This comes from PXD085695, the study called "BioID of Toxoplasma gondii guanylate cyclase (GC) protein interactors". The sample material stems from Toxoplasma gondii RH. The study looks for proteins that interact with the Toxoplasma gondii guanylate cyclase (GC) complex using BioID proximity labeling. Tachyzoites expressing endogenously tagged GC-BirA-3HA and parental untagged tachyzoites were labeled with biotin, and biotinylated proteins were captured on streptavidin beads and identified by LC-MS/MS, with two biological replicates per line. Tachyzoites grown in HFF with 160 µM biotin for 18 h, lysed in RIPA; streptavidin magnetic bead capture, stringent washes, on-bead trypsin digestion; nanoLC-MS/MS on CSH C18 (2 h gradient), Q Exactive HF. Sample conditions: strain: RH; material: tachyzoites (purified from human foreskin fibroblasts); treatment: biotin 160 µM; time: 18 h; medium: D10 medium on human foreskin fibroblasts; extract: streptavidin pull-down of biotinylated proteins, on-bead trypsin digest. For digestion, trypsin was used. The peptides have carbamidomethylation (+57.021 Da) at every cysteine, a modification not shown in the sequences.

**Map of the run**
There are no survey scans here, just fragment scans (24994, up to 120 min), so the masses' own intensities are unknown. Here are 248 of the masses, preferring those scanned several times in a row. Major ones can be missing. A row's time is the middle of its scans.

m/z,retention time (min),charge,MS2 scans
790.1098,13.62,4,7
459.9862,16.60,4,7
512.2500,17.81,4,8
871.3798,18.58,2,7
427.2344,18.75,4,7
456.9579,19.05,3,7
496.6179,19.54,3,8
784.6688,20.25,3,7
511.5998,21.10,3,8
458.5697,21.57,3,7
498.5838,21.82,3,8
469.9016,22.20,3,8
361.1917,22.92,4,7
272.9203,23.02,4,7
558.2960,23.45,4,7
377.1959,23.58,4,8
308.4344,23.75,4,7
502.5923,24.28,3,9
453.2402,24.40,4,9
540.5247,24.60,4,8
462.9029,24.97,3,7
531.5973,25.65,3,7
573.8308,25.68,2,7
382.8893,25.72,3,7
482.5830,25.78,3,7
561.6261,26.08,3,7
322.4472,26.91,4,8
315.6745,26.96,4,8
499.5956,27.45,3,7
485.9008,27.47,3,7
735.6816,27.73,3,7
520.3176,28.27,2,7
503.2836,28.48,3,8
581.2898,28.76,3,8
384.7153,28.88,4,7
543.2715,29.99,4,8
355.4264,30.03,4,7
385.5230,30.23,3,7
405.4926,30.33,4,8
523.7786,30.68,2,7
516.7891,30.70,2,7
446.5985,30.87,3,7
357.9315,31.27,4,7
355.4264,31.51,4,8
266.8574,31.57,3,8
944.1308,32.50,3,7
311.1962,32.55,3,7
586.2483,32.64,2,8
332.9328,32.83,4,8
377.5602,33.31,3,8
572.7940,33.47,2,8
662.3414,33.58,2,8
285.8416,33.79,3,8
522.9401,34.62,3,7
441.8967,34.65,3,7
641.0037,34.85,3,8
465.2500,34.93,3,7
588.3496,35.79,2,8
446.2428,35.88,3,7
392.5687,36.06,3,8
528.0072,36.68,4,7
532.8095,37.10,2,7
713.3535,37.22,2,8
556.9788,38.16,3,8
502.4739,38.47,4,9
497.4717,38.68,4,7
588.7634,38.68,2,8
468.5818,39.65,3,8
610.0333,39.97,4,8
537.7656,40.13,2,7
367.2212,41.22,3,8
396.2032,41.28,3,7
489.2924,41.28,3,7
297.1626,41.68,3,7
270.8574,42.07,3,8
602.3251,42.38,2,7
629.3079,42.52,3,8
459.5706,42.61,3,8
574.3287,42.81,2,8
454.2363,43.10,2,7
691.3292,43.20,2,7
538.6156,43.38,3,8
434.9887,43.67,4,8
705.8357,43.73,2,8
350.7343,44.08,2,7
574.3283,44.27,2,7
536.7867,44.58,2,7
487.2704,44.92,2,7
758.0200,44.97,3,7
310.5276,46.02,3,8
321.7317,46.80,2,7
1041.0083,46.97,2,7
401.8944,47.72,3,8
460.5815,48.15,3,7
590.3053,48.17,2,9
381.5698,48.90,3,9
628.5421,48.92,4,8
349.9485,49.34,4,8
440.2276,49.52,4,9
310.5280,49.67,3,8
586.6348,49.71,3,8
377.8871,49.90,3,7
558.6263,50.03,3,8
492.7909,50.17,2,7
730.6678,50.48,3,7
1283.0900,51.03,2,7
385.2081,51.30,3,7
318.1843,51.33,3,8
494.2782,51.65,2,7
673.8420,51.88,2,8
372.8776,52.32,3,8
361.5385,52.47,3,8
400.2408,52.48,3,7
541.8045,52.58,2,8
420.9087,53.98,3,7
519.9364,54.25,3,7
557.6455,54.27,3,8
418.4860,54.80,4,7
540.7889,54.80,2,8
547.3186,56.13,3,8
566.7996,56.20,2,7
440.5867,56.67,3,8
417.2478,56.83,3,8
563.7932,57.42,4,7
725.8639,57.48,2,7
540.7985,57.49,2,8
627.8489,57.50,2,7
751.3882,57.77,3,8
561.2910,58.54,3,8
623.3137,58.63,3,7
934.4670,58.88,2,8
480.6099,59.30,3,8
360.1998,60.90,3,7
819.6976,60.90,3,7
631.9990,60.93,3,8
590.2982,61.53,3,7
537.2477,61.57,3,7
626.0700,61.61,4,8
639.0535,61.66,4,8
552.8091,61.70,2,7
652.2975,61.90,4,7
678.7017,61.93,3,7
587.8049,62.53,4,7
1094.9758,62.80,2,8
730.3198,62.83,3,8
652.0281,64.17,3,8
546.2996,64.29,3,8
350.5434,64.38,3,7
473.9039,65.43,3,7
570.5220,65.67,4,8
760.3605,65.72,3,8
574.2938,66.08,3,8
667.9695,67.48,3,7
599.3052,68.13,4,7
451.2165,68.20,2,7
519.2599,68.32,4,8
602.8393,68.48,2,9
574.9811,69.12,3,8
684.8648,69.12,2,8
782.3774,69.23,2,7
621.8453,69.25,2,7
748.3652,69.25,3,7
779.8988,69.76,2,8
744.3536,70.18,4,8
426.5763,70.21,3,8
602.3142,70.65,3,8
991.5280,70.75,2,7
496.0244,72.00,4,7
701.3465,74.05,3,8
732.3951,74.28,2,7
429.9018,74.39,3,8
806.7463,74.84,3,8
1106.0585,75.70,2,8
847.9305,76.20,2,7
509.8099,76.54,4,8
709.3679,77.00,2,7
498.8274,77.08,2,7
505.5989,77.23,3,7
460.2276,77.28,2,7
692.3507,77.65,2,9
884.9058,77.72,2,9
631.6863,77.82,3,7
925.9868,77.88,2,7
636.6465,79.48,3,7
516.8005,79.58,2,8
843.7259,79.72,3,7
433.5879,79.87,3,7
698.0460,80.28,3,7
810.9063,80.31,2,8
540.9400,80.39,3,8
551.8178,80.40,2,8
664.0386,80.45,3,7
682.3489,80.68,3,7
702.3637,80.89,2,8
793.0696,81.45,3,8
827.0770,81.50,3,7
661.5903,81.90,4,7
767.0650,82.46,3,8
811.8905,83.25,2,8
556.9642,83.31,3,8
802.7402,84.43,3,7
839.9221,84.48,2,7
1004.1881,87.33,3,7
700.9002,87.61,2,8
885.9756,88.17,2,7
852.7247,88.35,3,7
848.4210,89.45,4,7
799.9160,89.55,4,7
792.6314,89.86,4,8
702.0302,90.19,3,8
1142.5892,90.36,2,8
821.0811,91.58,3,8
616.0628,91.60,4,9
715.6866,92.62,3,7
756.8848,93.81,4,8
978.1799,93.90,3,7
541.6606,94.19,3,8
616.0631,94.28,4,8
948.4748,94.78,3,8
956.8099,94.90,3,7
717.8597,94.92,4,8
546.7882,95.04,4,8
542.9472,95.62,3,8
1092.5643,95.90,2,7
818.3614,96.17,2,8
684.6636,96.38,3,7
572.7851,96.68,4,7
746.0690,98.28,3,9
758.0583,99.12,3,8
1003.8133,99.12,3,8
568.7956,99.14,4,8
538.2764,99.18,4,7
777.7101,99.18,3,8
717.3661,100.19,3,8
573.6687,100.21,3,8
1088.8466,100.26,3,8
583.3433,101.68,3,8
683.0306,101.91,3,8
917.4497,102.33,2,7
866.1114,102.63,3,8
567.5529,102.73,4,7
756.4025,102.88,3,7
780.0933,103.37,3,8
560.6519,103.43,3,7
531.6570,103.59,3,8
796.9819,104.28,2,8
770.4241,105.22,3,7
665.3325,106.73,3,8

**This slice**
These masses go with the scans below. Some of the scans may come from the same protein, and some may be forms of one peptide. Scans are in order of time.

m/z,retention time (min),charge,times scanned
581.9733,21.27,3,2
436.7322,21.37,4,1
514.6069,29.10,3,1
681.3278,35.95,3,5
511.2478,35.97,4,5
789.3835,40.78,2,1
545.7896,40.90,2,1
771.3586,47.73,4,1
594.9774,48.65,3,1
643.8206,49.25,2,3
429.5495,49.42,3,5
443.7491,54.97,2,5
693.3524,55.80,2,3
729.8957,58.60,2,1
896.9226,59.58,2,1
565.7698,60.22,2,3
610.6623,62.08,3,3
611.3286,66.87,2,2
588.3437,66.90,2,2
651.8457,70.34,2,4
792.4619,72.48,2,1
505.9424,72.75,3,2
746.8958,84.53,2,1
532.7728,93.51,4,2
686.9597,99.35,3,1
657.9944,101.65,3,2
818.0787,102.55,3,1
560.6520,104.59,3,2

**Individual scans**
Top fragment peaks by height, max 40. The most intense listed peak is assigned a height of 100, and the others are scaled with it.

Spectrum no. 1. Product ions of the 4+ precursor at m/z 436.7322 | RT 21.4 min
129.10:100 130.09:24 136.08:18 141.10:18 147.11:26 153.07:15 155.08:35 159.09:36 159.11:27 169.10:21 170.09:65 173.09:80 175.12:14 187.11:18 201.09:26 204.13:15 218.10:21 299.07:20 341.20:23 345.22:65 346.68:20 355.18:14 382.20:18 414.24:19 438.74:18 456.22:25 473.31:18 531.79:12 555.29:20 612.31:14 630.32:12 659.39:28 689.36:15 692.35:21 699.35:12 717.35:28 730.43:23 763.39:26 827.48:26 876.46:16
Sequence: AETSRPSTSPAWKPTK
Estimated confidence: 0.90
Source protein: Biotin-requiring enzyme domain-containing protein (TGVEG_269600, V5BMW8)
Peak labels:
129.10 → y1-H2O
130.09 → y1-NH3
147.11 → y1
159.09 → imm(W)
173.09 → a2
201.09 → b2
341.20 → internal SRP
345.22 → y3
355.18 → internal PAW
414.24 → y7++
473.31 → y4
659.39 → y5
730.43 → y6
827.48 → y7

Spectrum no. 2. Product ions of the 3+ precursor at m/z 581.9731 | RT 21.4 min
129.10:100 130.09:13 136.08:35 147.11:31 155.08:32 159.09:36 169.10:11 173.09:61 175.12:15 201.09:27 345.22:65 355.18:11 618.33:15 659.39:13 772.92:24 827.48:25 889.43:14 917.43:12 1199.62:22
The same neutral mass as scan 1, at another charge and at about the same time. The peaks in common include that scan's b2, y1, y3, y5 and y7.
Sequence: AETSRPSTSPAWKPTK
Estimated confidence: 0.90
Source protein: Biotin-requiring enzyme domain-containing protein (TGVEG_269600, V5BMW8)
Peak labels:
129.10 → y1-H2O
130.09 → y1-NH3
147.11 → y1
159.09 → imm(W)
169.10 → internal PA
173.09 → a2
201.09 → b2
345.22 → y3
355.18 → internal PAW
659.39 → y5
827.48 → y7
917.43 → b9

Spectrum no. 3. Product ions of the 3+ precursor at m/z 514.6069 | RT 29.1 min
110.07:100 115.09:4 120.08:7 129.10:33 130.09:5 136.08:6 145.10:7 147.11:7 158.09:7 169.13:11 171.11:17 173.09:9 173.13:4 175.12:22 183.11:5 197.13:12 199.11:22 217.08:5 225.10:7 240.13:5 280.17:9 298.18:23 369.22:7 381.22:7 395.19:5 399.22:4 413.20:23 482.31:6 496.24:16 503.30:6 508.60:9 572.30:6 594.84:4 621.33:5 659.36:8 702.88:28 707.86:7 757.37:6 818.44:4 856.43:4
Sequence: HSETIRDTVLTNR
Estimated confidence: 0.99
Source protein: Biotin-requiring enzyme domain-containing protein (TGVEG_269600, V5BMW8)
Peak labels:
110.07 → imm(H)
158.09 → y1-NH3
175.12 → y1
217.08 → internal SE
225.10 → b2
503.30 → y4
508.60 → p-H2O+++
594.84 → y10++
659.36 → y11++
702.88 → y12++
818.44 → y7

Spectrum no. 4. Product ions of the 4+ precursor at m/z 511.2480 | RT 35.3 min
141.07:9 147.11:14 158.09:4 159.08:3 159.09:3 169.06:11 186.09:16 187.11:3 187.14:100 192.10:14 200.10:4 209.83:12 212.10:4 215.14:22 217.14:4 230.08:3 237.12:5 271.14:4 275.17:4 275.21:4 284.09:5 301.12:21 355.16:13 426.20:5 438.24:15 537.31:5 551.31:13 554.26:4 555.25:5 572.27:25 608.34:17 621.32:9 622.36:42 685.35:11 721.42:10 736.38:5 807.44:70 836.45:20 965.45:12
Sequence: KGEQEIQYTGTADCWKK
Estimated confidence: 0.90
Source protein: ADP/ATP translocase (BN1205_001930, B9PRA8)
Peak labels:
147.11 → y1
159.09 → imm(W)
275.21 → y2
426.20 → b4-NH3
554.26 → b5-H2O
555.25 → b5-NH3
572.27 → b5
621.32 → y4
685.35 → b6
965.45 → y8
Further peaks fit a co-eluting peptide: TIAQAVYGAK (2+), giving b2 215.14, y3 275.17, y4 438.24, y5 537.31, y6 608.34, y8 807.44

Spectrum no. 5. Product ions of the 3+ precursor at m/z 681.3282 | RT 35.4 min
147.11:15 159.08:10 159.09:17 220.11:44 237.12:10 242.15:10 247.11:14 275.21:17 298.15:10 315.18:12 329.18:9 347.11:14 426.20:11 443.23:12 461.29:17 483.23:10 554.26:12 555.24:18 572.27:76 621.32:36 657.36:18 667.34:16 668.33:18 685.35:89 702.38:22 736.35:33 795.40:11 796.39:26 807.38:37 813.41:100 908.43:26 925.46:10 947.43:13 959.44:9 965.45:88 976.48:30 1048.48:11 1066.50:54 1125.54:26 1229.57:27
The same neutral mass as scan 4, in a different charge state and at about the same time. The peaks in common include scan 4's b5, b6, y1, y2, y4 and y8.
Sequence: KGEQEIQYTGTADCWKK
Estimated confidence: 0.99
Source protein: ADP/ATP translocase (BN1205_001930, B9PRA8)
Peak labels:
147.11 → y1
159.08 → internal TG
159.09 → imm(W)
242.15 → internal IQ
275.21 → y2
443.23 → b4
461.29 → y3
483.23 → y8++
554.26 → b5-H2O
555.24 → b5-NH3
572.27 → b5
621.32 → y4
657.36 → a6
667.34 → b6-H2O
668.33 → b6-NH3
685.35 → b6
736.35 → y5
795.40 → b7-H2O
796.39 → b7-NH3
807.38 → y6
813.41 → b7
908.43 → y7
959.44 → b8-NH3
965.45 → y8
976.48 → b8
1066.50 → y9
1229.57 → y10

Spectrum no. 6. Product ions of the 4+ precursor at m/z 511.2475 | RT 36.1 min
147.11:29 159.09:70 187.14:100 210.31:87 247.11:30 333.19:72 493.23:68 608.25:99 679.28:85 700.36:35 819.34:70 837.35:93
Sequence: KKGEQEIQYTGTADCWK
Estimated confidence: 0.90
Source protein: ADP/ATP translocase (BN1205_001930, B9PRA8)
Peak labels:
147.11 → y1
159.09 → imm(W)
333.19 → y2
493.23 → y3
608.25 → y4
679.28 → y5
700.36 → b6
819.34 → y7-H2O
837.35 → y7

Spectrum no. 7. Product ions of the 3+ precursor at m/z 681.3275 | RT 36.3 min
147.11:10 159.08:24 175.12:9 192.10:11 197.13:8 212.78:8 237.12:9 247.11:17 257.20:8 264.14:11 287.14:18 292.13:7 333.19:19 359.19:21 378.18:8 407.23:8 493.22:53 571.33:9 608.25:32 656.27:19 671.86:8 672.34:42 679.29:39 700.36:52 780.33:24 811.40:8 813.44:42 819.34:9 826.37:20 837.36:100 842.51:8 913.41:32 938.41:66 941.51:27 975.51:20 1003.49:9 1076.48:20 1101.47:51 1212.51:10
Same neutral mass as scan 6, at another charge and at about the same time. Shared peaks include that scan's b6, y1, y2, y3, y4, y5 and y7.
Sequence: KKGEQEIQYTGTADCWK
Estimated confidence: 0.99
Source protein: ADP/ATP translocase (BN1205_001930, B9PRA8)
Peak labels:
147.11 → y1
159.08 → internal TG
257.20 → b2
264.14 → internal QY-CO
292.13 → internal QY
333.19 → y2
407.23 → b7++
493.22 → y3
571.33 → b5
608.25 → y4
679.29 → y5
700.36 → b6
780.33 → y6
819.34 → y7-H2O
837.36 → y7
938.41 → y8
941.51 → b8
1101.47 → y9
1212.51 → y10-NH3

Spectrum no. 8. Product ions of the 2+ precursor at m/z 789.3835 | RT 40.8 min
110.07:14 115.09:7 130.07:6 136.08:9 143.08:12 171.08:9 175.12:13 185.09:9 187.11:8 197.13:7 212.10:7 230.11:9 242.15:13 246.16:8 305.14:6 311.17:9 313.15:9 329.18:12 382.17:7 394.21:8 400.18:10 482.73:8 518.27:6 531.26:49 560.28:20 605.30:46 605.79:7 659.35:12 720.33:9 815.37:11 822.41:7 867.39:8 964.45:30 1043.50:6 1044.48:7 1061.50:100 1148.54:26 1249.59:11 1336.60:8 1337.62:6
Sequence: AAVSTSPPFDSGASQR
Estimated confidence: 0.99
Source protein: Biotin-requiring enzyme domain-containing protein (TGVEG_269600, V5BMW8)
Peak labels:
115.09 → a2
143.08 → b2
175.12 → y1
185.09 → internal SP
187.11 → internal VS
242.15 → b3
311.17 → b4-H2O
329.18 → b4
482.73 → y9++
518.27 → y5
531.26 → y10++
605.30 → y6
720.33 → y7
867.39 → y8
964.45 → y9
1043.50 → y10-H2O
1044.48 → y10-NH3
1061.50 → y10
1148.54 → y11
1249.59 → y12
1336.60 → y13

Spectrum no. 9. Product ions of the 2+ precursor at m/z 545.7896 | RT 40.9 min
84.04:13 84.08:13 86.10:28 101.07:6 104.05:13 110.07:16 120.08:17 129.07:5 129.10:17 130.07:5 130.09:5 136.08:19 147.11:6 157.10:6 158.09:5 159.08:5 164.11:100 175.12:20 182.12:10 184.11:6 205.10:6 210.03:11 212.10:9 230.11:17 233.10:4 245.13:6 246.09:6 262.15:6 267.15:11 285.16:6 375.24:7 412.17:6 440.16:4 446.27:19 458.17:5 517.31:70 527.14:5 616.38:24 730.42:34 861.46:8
Sequence: AGTMNVAALSR
Estimated confidence: 0.99
Source protein: 60S acidic ribosomal protein P0 (BN1205_071330, A0A0F7VC17)
Peak labels:
86.10 → imm(L/I)
101.07 → a2
104.05 → imm(M)
129.07 → b2
158.09 → y1-NH3
159.08 → internal GT
175.12 → y1
205.10 → internal TM-CO
212.10 → b3-H2O
230.11 → b3
233.10 → internal TM
245.13 → y2-NH3
246.09 → internal MN
262.15 → y2
285.16 → internal NVA
375.24 → y3
446.27 → y4
458.17 → b5-NH3
517.31 → y5
616.38 → y6
730.42 → y7
861.46 → y8

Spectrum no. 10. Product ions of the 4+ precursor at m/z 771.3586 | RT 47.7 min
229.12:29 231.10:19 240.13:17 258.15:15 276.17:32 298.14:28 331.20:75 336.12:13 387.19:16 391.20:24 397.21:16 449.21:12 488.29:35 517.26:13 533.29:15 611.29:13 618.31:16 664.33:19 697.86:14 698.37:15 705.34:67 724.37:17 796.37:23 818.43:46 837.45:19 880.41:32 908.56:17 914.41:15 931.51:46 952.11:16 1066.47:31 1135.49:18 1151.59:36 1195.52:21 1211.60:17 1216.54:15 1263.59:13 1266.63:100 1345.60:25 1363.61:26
Sequence: EVLAYREDEEEKPAEVEGESEMKEEK
Estimated confidence: 0.90
Source protein: Putative minor histocompatibility antigen h13 (TGRH88_040810, A0A7J6K0V6)
Peak labels:
229.12 → b2
258.15 → y2-H2O
298.14 → internal PAE
387.19 → y3-H2O
397.21 → internal PAEV
533.29 → y4
664.33 → y5
796.37 → y14++
880.41 → y7
914.41 → y23+++
952.11 → y24+++
1066.47 → y9
1195.52 → y10
1216.54 → b10-H2O
1345.60 → b11-H2O
1363.61 → b11
Further peaks fit a co-eluting peptide: FKDGYLISTGEPSK (2+), giving y3 331.20, b3 391.20, b5 611.29, y6 618.31, y7 705.34, b6 724.37, y8 818.43, b7 837.45, y9 931.51, y11 1151.59, b11 1211.60, y12 1266.63

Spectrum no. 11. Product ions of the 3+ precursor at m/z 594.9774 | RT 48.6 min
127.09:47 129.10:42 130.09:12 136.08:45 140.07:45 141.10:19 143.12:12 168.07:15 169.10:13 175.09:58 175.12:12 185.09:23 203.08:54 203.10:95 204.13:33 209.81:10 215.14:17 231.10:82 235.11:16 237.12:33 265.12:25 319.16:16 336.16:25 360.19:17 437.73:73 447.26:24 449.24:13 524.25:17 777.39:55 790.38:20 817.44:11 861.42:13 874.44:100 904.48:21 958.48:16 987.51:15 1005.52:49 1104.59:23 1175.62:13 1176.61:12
Sequence: TELTYAVTSEQIKDGK
Estimated confidence: 0.99
Source protein: acid phosphatase (BN1205_070530, A0A0F7VDV9)
Peak labels:
129.10 → y1-H2O
130.09 → y1-NH3
136.08 → imm(Y)
203.10 → a2
204.13 → y2
231.10 → b2
319.16 → y3
336.16 → internal TYA
447.26 → y4
449.24 → internal LTYA
817.44 → y7
904.48 → y8
987.51 → y9-H2O
1005.52 → y9
1104.59 → y10
1175.62 → y11

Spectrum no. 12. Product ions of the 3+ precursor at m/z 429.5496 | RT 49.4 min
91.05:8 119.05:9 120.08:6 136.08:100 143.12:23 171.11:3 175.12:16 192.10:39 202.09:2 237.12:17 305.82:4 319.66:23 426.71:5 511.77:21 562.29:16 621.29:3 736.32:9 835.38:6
Sequence: YTGIVDCFRR
Estimated confidence: 0.99
Source protein: ADP/ATP translocase (BN1205_001930, B9PRA8)
Peak labels:
120.08 → imm(F)
136.08 → imm(Y)
143.12 → internal GI-CO
171.11 → internal GI
175.12 → y1
237.12 → a2
319.66 → y4++
426.71 → y6++
511.77 → y8++
562.29 → y9++
621.29 → y4-NH3
736.32 → y5-NH3
835.38 → y6-NH3

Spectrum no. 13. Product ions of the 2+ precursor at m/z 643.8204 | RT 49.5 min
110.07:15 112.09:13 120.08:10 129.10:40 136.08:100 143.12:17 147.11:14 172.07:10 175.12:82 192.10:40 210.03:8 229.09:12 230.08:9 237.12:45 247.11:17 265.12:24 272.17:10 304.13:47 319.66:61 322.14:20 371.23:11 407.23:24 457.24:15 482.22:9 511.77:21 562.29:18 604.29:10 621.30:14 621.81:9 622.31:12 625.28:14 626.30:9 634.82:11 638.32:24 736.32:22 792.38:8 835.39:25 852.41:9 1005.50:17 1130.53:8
The same neutral mass as scan 12, in a different charge state and at about the same time. Recurring here: that scan's y1, y8++ and y9++.
Sequence: YTGIVDCFRR
Estimated confidence: 0.99
Source protein: ADP/ATP translocase (BN1205_001930, B9PRA8)
Peak labels:
112.09 → imm(R-NH3)
120.08 → imm(F)
136.08 → imm(Y)
175.12 → y1
237.12 → a2
247.11 → b2-H2O
265.12 → b2
304.13 → b3-H2O
322.14 → b3
371.23 → internal TGIV
511.77 → y8++
562.29 → y9++
621.30 → y4-NH3
634.82 → p-H2O++
638.32 → y4
736.32 → y5-NH3
835.39 → y6-NH3
852.41 → y6
1005.50 → y8-NH3

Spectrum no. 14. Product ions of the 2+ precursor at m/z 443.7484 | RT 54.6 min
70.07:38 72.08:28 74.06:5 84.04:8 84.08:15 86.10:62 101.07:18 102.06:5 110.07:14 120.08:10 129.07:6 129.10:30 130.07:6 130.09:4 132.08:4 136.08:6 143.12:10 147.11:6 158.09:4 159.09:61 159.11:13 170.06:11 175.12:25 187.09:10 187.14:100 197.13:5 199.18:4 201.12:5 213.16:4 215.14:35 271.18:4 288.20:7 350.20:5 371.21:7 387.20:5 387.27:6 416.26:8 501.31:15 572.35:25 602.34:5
Sequence: GAWANVLR
Estimated confidence: 0.99
Source protein: ADP/ATP translocase (BN1205_001930, B9PRA8)
Peak labels:
72.08 → imm(V)
86.10 → imm(L/I)
101.07 → a2
129.07 → b2
158.09 → y1-NH3
159.09 → imm(W)
175.12 → y1
213.16 → internal VL
271.18 → y2-NH3
288.20 → y2
371.21 → y6-NH3++
387.27 → y3
501.31 → y4
572.35 → y5

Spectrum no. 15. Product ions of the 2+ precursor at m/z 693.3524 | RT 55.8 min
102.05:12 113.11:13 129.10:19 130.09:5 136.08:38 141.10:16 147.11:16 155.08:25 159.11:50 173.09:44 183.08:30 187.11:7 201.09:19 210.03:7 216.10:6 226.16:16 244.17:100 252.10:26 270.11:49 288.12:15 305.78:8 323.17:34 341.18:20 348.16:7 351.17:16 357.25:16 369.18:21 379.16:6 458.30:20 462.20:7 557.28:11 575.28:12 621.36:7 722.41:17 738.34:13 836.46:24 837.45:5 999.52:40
Sequence: EASVYNTYTLPK
Estimated confidence: 0.99
Source protein: 40S ribosomal protein S26 (BN1205_103450, B9PP49)
Peak labels:
102.05 → a1
129.10 → y1-H2O
130.09 → y1-NH3
136.08 → imm(Y)
147.11 → y1
159.11 → internal SV-CO
173.09 → a2
183.08 → b2-H2O
187.11 → internal SV
201.09 → b2
216.10 → internal NT
226.16 → y2-H2O
244.17 → y2
270.11 → b3-H2O
288.12 → b3
357.25 → y3
369.18 → b4-H2O
379.16 → internal YNT
458.30 → y4
621.36 → y5
722.41 → y6
836.46 → y7
999.52 → y8

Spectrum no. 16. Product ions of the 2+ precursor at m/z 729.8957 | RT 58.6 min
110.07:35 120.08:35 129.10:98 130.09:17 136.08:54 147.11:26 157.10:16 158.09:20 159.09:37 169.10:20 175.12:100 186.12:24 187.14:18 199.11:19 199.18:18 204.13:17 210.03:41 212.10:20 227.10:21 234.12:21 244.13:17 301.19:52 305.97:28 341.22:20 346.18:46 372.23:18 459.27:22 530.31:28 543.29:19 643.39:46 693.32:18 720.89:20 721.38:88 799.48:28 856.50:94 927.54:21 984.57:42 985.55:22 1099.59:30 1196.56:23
Sequence: RVSAEQGVASLWR
Estimated confidence: 0.60
Source protein: ADP/ATP translocase (BN1205_001930, B9PRA8), if the peptide is right
Peak labels:
158.09 → y1-NH3
159.09 → imm(W)
175.12 → y1
543.29 → b5
720.89 → p-H2O++
721.38 → p-NH3++

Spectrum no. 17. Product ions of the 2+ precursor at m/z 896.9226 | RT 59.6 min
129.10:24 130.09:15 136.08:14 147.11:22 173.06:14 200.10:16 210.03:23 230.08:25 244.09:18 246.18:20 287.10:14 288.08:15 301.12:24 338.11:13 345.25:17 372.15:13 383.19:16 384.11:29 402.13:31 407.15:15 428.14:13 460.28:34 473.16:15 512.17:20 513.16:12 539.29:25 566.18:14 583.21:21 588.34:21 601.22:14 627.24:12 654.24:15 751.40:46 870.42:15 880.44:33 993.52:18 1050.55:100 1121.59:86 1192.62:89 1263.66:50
Sequence: GGDGDQAAAGLEYQDVVK
Estimated confidence: 0.99
Source protein: Putative transmembrane protein (BN1205_038860, B9PXW3)
Peak labels:
129.10 → y1-H2O
130.09 → y1-NH3
136.08 → imm(Y)
147.11 → y1
173.06 → internal GD
200.10 → internal QA
230.08 → b3
244.09 → internal DQ
246.18 → y2
287.10 → b4
288.08 → internal DGD
301.12 → internal GDQ
345.25 → y3
372.15 → internal GDQA
384.11 → b5-H2O
402.13 → b5
407.15 → internal YQD
460.28 → y4
512.17 → b6-H2O
513.16 → b6-NH3
583.21 → b7-H2O
588.34 → y5
601.22 → b7
654.24 → b8-H2O
751.40 → y6
880.44 → y7
993.52 → y8
1050.55 → y9
1121.59 → y10
1192.62 → y11
1263.66 → y12

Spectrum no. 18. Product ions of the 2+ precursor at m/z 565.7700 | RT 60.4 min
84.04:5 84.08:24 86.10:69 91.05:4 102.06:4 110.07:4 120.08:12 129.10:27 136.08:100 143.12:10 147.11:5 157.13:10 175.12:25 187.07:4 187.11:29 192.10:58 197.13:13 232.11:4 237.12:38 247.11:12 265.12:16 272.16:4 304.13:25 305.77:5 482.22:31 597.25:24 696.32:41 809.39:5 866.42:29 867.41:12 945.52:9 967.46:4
Compared with scan 13, the neutral mass is about 156.10 Da lighter. Recurring here: scan 13's b2 and y1. Moved by the same mass: scan 13's y4 to 482.22 (y3 here), y6 to 696.32 (y5 here).
Sequence: YTGIVDCFR
Estimated confidence: 0.99
Source protein: ADP/ATP translocase (BN1205_001930, B9PRA8)
Peak labels:
86.10 → imm(L/I)
120.08 → imm(F)
136.08 → imm(Y)
175.12 → y1
237.12 → a2
247.11 → b2-H2O
265.12 → b2
272.16 → internal TGI
304.13 → b3-H2O
482.22 → y3
597.25 → y4
696.32 → y5
809.39 → y6
866.42 → y7
967.46 → y8

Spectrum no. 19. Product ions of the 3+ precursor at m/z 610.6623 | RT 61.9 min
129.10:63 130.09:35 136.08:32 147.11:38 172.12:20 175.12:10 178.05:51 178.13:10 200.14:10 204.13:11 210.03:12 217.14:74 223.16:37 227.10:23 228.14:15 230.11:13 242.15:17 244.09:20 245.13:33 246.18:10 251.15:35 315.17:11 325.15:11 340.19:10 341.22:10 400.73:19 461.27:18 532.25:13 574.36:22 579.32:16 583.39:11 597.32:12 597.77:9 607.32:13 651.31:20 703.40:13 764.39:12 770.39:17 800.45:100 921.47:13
Sequence: MLIQTQDSIPEIKEGK
Estimated confidence: 0.90
Source protein: ADP/ATP translocase (BN1205_001930, B9PRA8)
Peak labels:
129.10 → y1-H2O
130.09 → y1-NH3
147.11 → y1
204.13 → y2
217.14 → a2
227.10 → internal PE
230.11 → internal QT
242.15 → internal IQ
244.09 → internal QD
245.13 → b2
315.17 → y3-H2O
340.19 → internal IPE
400.73 → y7++
461.27 → y4
574.36 → y5
597.32 → internal PEIKE
703.40 → y6
800.45 → y7

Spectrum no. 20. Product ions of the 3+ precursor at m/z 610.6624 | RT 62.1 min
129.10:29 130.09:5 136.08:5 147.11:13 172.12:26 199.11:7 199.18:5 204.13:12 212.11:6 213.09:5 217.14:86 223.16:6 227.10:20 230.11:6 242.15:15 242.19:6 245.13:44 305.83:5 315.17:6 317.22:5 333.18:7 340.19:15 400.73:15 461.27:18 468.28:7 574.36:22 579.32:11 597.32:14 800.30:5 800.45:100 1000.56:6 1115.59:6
Same precursor as scan 19 and at about the same time. The peaks in common include that scan's b2, y1, y2, y4, y5, y7 and y7++.
Sequence: MLIQTQDSIPEIKEGK
Estimated confidence: 0.99
Source protein: ADP/ATP translocase (BN1205_001930, B9PRA8)
Peak labels:
129.10 → y1-H2O
130.09 → y1-NH3
147.11 → y1
199.11 → internal PE-CO
204.13 → y2
212.11 → internal QT-H2O
217.14 → a2
227.10 → internal PE
230.11 → internal QT
242.15 → internal IQ
242.19 → internal IK
245.13 → b2
315.17 → y3-H2O
333.18 → y3
340.19 → internal IPE
400.73 → y7++
461.27 → y4
468.28 → internal PEIK
574.36 → y5
597.32 → internal PEIKE
800.45 → y7
1000.56 → y9
1115.59 → y10

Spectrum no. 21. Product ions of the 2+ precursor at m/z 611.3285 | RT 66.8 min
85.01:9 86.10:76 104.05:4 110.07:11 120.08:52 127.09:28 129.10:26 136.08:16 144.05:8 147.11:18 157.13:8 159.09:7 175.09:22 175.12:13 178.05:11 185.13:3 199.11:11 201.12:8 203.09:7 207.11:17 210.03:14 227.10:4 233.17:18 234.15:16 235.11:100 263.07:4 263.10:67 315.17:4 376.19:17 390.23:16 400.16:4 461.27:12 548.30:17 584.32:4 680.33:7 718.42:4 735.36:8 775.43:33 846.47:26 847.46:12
Sequence: DFLAGGISAGVSK
Estimated confidence: 0.99
Source protein: ADP/ATP translocase (BN1205_001930, B9PRA8)
Peak labels:
86.10 → imm(L/I)
120.08 → imm(F)
129.10 → y1-H2O
147.11 → y1
157.13 → internal LA-CO
185.13 → internal LA
201.12 → internal IS
234.15 → y2
235.11 → a2
263.10 → b2
315.17 → internal GGIS
376.19 → b3
390.23 → y4
461.27 → y5
548.30 → y6
718.42 → y8
775.43 → y9
846.47 → y10

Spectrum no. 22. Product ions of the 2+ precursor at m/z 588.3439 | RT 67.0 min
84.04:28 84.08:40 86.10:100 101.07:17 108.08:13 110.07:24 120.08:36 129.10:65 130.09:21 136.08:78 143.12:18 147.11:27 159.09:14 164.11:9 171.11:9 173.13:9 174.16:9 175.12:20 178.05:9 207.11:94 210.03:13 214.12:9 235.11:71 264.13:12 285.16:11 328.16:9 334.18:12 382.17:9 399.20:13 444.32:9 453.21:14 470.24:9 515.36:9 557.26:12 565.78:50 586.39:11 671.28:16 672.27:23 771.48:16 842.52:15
Sequence: AYVANAAAAILK
Estimated confidence: 0.99
Source protein: Coatomer subunit delta (BN1205_052190, A0A0F7UNZ6)
Peak labels:
84.08 → imm(K-NH3)
86.10 → imm(L/I)
129.10 → y1-H2O
130.09 → y1-NH3
136.08 → imm(Y)
143.12 → internal VA-CO
147.11 → y1
171.11 → internal VA
207.11 → a2
214.12 → internal AAA
235.11 → b2
285.16 → internal VAN
328.16 → internal ANAA
334.18 → b3
444.32 → y4
515.36 → y5
586.39 → y6
771.48 → y8
842.52 → y9

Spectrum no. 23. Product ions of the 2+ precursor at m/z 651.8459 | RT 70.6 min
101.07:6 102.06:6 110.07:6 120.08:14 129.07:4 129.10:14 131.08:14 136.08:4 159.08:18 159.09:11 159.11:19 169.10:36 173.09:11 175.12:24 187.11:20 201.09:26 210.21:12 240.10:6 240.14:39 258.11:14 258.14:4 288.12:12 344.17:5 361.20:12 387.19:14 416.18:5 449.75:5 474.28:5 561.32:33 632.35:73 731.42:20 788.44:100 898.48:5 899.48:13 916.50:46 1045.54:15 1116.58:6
Sequence: VSAEQGVASLWR
Estimated confidence: 0.99
Source protein: ADP/ATP translocase (BN1205_001930, B9PRA8)
Peak labels:
101.07 → imm(Q)
102.06 → imm(E)
131.08 → internal SA-CO
159.08 → internal SA
159.09 → imm(W)
159.11 → a2
169.10 → b2-H2O
173.09 → internal AE-CO
175.12 → y1
187.11 → b2
201.09 → internal AE
240.10 → internal EQ-H2O
240.14 → b3-H2O
258.11 → internal EQ
258.14 → b3
288.12 → internal SAE
344.17 → y2-NH3
361.20 → y2
387.19 → b4
416.18 → internal SAEQ
449.75 → y8-H2O++
474.28 → y3
561.32 → y4
632.35 → y5
731.42 → y6
788.44 → y7
899.48 → y8-NH3
916.50 → y8
1045.54 → y9
1116.58 → y10

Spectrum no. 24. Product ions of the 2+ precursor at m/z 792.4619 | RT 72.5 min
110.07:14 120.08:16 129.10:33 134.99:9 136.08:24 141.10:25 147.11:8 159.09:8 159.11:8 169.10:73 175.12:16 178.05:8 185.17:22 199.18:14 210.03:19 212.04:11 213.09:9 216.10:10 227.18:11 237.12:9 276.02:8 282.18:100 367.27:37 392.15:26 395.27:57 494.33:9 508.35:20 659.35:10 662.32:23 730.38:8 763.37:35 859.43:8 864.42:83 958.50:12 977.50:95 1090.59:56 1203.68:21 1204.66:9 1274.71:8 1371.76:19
Sequence: LVPALIITTSQQSGR
Estimated confidence: 0.99
Source protein: Biotin-requiring enzyme domain-containing protein (TGVEG_269600, V5BMW8)
Peak labels:
175.12 → y1
185.17 → a2
282.18 → internal PAL
395.27 → internal PALI
494.33 → b5
508.35 → internal PALII
662.32 → y6
763.37 → y7
864.42 → y8
977.50 → y9
1090.59 → y10
1203.68 → y11
1274.71 → y12
1371.76 → y13

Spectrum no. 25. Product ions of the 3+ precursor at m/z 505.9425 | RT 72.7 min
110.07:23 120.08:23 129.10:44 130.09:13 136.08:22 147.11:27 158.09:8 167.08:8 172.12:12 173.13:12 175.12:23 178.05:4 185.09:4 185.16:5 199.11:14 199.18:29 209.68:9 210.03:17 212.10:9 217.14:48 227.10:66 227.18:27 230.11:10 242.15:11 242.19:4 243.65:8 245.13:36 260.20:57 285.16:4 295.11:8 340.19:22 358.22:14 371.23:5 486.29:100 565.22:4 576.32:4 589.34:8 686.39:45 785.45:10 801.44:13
Against scan 19, this peptide measures about 314.16 Da lighter. Recurring here: that scan's b2 and y1. Shifted by that mass, divided by the ion's charge: that scan's y5 to 260.20 (y2 here), y7 to 486.29 (y4 here), y7++ to 243.65 (y4++ here).
Sequence: MLIQTQDSIPEIK
Estimated confidence: 0.99
Source protein: ADP/ATP translocase (BN1205_001930, B9PRA8)
Peak labels:
129.10 → y1-H2O
130.09 → y1-NH3
147.11 → y1
217.14 → a2
242.19 → y2-H2O
243.65 → y4++
245.13 → b2
260.20 → y2
340.19 → internal IPE
358.22 → b3
371.23 → y3-H2O
486.29 → y4
801.44 → y7

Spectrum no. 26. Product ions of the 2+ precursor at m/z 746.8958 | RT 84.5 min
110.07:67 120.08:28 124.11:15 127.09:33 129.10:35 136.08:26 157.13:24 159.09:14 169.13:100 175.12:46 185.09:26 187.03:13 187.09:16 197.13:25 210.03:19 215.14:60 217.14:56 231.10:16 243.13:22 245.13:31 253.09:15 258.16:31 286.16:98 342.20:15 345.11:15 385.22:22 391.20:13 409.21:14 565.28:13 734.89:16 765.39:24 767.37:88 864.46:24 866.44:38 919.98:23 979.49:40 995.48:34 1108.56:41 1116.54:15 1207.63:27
Sequence: VWVLEVPSASYSR
Estimated confidence: 0.99
Source protein: Biotin-requiring enzyme domain-containing protein (TGVEG_269600, V5BMW8)
Peak labels:
136.08 → imm(Y)
159.09 → imm(W)
175.12 → y1
258.16 → a2
286.16 → b2
342.20 → internal VLE
385.22 → b3
767.37 → y7
866.44 → y8
995.48 → y9
1108.56 → y10
1207.63 → y11

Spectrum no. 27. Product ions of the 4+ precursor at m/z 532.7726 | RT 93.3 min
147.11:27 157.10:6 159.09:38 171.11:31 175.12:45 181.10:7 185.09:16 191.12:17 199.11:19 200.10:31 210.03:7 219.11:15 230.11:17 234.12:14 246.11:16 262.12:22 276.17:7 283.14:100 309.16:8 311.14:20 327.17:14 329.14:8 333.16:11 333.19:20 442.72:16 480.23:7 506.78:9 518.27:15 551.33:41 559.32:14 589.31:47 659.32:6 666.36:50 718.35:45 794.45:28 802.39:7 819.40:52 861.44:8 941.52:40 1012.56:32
Sequence: YFPTQAFNFAFKDTFKR
Estimated confidence: 0.90
Source protein: ADP/ATP translocase (BN1205_001930, B9PRA8)
Peak labels:
175.12 → y1
276.17 → y4++
283.14 → a2
309.16 → internal PTQ-H2O
311.14 → b2
327.17 → internal PTQ
333.16 → internal AFN
480.23 → internal AFNF
506.78 → y8++
551.33 → y4
659.32 → internal PTQAFN
666.36 → y5
794.45 → y6
941.52 → y7
1012.56 → y8

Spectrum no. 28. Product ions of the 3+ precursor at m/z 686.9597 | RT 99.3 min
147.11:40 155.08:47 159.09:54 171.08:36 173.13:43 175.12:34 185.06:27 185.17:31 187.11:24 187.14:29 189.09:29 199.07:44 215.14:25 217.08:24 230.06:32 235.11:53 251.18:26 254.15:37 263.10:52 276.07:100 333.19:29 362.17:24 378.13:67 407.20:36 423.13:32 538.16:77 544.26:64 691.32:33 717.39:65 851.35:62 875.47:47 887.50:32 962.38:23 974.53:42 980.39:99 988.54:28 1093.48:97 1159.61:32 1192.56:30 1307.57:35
Sequence: ESICDFDVLECFHMEK
Estimated confidence: 0.99
Source protein: Coatomer subunit delta (BN1205_052190, A0A0F7UNZ6)
Peak labels:
147.11 → y1
189.09 → a2
199.07 → b2-H2O
217.08 → b2
362.17 → internal FDV
378.13 → internal DFD
407.20 → y3
423.13 → internal CDF
538.16 → internal CDFD
544.26 → y4
691.32 → y5
851.35 → y6
962.38 → y7-H2O
980.39 → y7
1093.48 → y8
1192.56 → y9
1307.57 → y10

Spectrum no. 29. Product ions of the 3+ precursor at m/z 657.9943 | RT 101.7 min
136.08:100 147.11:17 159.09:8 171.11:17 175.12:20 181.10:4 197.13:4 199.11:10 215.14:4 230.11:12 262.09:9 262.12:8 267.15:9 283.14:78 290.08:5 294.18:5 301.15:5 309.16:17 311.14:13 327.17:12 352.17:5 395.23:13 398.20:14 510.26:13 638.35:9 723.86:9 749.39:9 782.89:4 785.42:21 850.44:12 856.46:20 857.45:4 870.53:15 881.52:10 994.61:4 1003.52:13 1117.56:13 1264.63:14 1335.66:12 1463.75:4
Against scan 27, this peptide measures about 156.10 Da lighter. Recurring here: that scan's b2. Shifted by that mass: that scan's y4 to 395.23 (y3 here), y5 to 510.26 (y4 here), y6 to 638.35 (y5 here), y7 to 785.42 (y6 here), y8 to 856.46 (y7 here).
Sequence: YFPTQAFNFAFKDTFK
Estimated confidence: 0.99
Source protein: ADP/ATP translocase (BN1205_001930, B9PRA8)
Peak labels:
136.08 → imm(Y)
147.11 → y1
171.11 → internal PT-CO
181.10 → internal PT-H2O
199.11 → internal PT
230.11 → internal TQ
262.12 → internal FN
283.14 → a2
294.18 → y2
301.15 → internal TQA
309.16 → internal PTQ-H2O
311.14 → b2
327.17 → internal PTQ
395.23 → y3
398.20 → internal PTQA
510.26 → y4
638.35 → y5
723.86 → y12-NH3++
782.89 → y13++
785.42 → y6
856.46 → y7
1003.52 → y8
1117.56 → y9
1264.63 → y10
1335.66 → y11
1463.75 → y12

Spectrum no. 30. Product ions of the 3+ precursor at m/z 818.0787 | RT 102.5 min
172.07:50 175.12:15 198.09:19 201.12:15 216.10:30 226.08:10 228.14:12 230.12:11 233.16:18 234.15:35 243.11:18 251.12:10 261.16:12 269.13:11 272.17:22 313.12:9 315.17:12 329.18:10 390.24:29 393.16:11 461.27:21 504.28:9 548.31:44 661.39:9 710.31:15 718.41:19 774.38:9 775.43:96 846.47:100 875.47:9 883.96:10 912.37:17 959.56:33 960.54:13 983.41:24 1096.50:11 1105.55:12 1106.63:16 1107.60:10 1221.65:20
Relative to scan 21, this peptide measures about 1230.57 Da heavier. Shared peaks include that scan's y2, y4, y5, y6, y8, y9 and y10.
Sequence: GNADSQLMNTAKDFLAGGISAGVSK
Estimated confidence: 0.99
Source protein: ADP/ATP translocase (BN1205_001930, B9PRA8)
Peak labels:
172.07 → b2
198.09 → internal SQ-H2O
201.12 → internal IS
216.10 → internal SQ
226.08 → b3-NH3
228.14 → internal GGI
233.16 → internal FL-CO
234.15 → y2
243.11 → b3
261.16 → internal FL
315.17 → internal AKD
329.18 → internal SQL
390.24 → y4
461.27 → y5
504.28 → internal KDFL
548.31 → y6
661.39 → y7
718.41 → y8
775.43 → y9
846.47 → y10
883.96 → y18++
959.56 → y11
1106.63 → y12
1221.65 → y13

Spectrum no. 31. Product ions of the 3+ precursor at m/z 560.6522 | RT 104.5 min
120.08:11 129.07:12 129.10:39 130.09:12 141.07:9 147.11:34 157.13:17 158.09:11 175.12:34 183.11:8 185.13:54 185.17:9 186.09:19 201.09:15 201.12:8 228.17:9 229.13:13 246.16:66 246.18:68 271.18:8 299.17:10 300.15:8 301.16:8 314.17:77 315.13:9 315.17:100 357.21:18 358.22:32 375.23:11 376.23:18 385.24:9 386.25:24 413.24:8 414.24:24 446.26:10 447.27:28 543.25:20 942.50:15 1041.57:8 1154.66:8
Sequence: GAGGALVLVFYDELKK
Estimated confidence: 0.90
Source protein: ADP/ATP translocase (BN1205_001930, B9PRA8)
Peak labels:
120.08 → imm(F)
129.07 → b2
129.10 → y1-H2O
130.09 → y1-NH3
147.11 → y1
158.09 → a3
186.09 → b3
942.50 → y7
1041.57 → y8
1154.66 → y9

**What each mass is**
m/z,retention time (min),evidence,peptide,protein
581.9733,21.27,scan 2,AETSRPSTSPAWKPTK,Biotin-requiring enzyme domain-containing protein (V5BMW8)
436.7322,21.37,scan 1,AETSRPSTSPAWKPTK,Biotin-requiring enzyme domain-containing protein (V5BMW8)
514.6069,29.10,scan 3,HSETIRDTVLTNR,Biotin-requiring enzyme domain-containing protein (V5BMW8)
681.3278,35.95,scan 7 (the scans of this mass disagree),KKGEQEIQYTGTADCWK,ADP/ATP translocase (B9PRA8)
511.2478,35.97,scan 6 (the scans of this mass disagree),KKGEQEIQYTGTADCWK,ADP/ATP translocase (B9PRA8)
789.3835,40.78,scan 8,AAVSTSPPFDSGASQR,Biotin-requiring enzyme domain-containing protein (V5BMW8)
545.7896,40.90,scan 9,AGTMNVAALSR,60S acidic ribosomal protein P0 (A0A0F7VC17)
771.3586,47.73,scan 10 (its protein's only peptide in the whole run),EVLAYREDEEEKPAEVEGESEMKEEK,Putative minor histocompatibility antigen h13 (A0A7J6K0V6) (rests on one peptide)
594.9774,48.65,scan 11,TELTYAVTSEQIKDGK,acid phosphatase (A0A0F7VDV9)
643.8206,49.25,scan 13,YTGIVDCFRR,ADP/ATP translocase (B9PRA8)
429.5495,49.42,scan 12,YTGIVDCFRR,ADP/ATP translocase (B9PRA8)
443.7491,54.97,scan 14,GAWANVLR,ADP/ATP translocase (B9PRA8)
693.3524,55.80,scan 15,EASVYNTYTLPK,40S ribosomal protein S26 (B9PP49)
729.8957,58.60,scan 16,RVSAEQGVASLWR (uncertain),"ADP/ATP translocase (B9PRA8), if the peptide is right"
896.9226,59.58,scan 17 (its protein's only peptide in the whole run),GGDGDQAAAGLEYQDVVK,Putative transmembrane protein (B9PXW3) (rests on one peptide)
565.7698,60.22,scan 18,YTGIVDCFR,ADP/ATP translocase (B9PRA8)
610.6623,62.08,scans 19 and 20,MLIQTQDSIPEIKEGK,ADP/ATP translocase (B9PRA8)
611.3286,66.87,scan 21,DFLAGGISAGVSK,ADP/ATP translocase (B9PRA8)
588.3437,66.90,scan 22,AYVANAAAAILK,Coatomer subunit delta (A0A0F7UNZ6)
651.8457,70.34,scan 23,VSAEQGVASLWR,ADP/ATP translocase (B9PRA8)
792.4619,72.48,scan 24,LVPALIITTSQQSGR,Biotin-requiring enzyme domain-containing protein (V5BMW8)
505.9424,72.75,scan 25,MLIQTQDSIPEIK,ADP/ATP translocase (B9PRA8)
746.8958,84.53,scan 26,VWVLEVPSASYSR,Biotin-requiring enzyme domain-containing protein (V5BMW8)
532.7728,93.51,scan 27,YFPTQAFNFAFKDTFKR,ADP/ATP translocase (B9PRA8)
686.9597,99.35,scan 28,ESICDFDVLECFHMEK,Coatomer subunit delta (A0A0F7UNZ6)
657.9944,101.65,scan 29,YFPTQAFNFAFKDTFK,ADP/ATP translocase (B9PRA8)
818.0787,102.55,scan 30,GNADSQLMNTAKDFLAGGISAGVSK,ADP/ATP translocase (B9PRA8)
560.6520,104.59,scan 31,GAGGALVLVFYDELKK,ADP/ATP translocase (B9PRA8)

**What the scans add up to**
- Scans 1, 2, 3, 8, 24 and 26: 5 peptides of Biotin-requiring enzyme domain-containing protein (TGVEG_269600, V5BMW8). These scans cover residues 465-477, 498-510, 518-533, 642-656 and 663-678 of its 825 residues.
- Scans 4, 5, 6, 7, 12, 13, 14, 18, 19, 20, 21, 23, 25, 27, 29, 30 and 31: 13 peptides of ADP/ATP translocase (BN1205_001930, B9PRA8). These scans cover residues 15-39, 50-65, 69-90, 99-115, 262-279 and 292-315 of its 318 residues. Scan 16 may belong here too.
- Scans 22 and 28: 2 peptides of Coatomer subunit delta (BN1205_052190, A0A0F7UNZ6). These scans cover residues 421-432 and 544-559 of its 579 residues.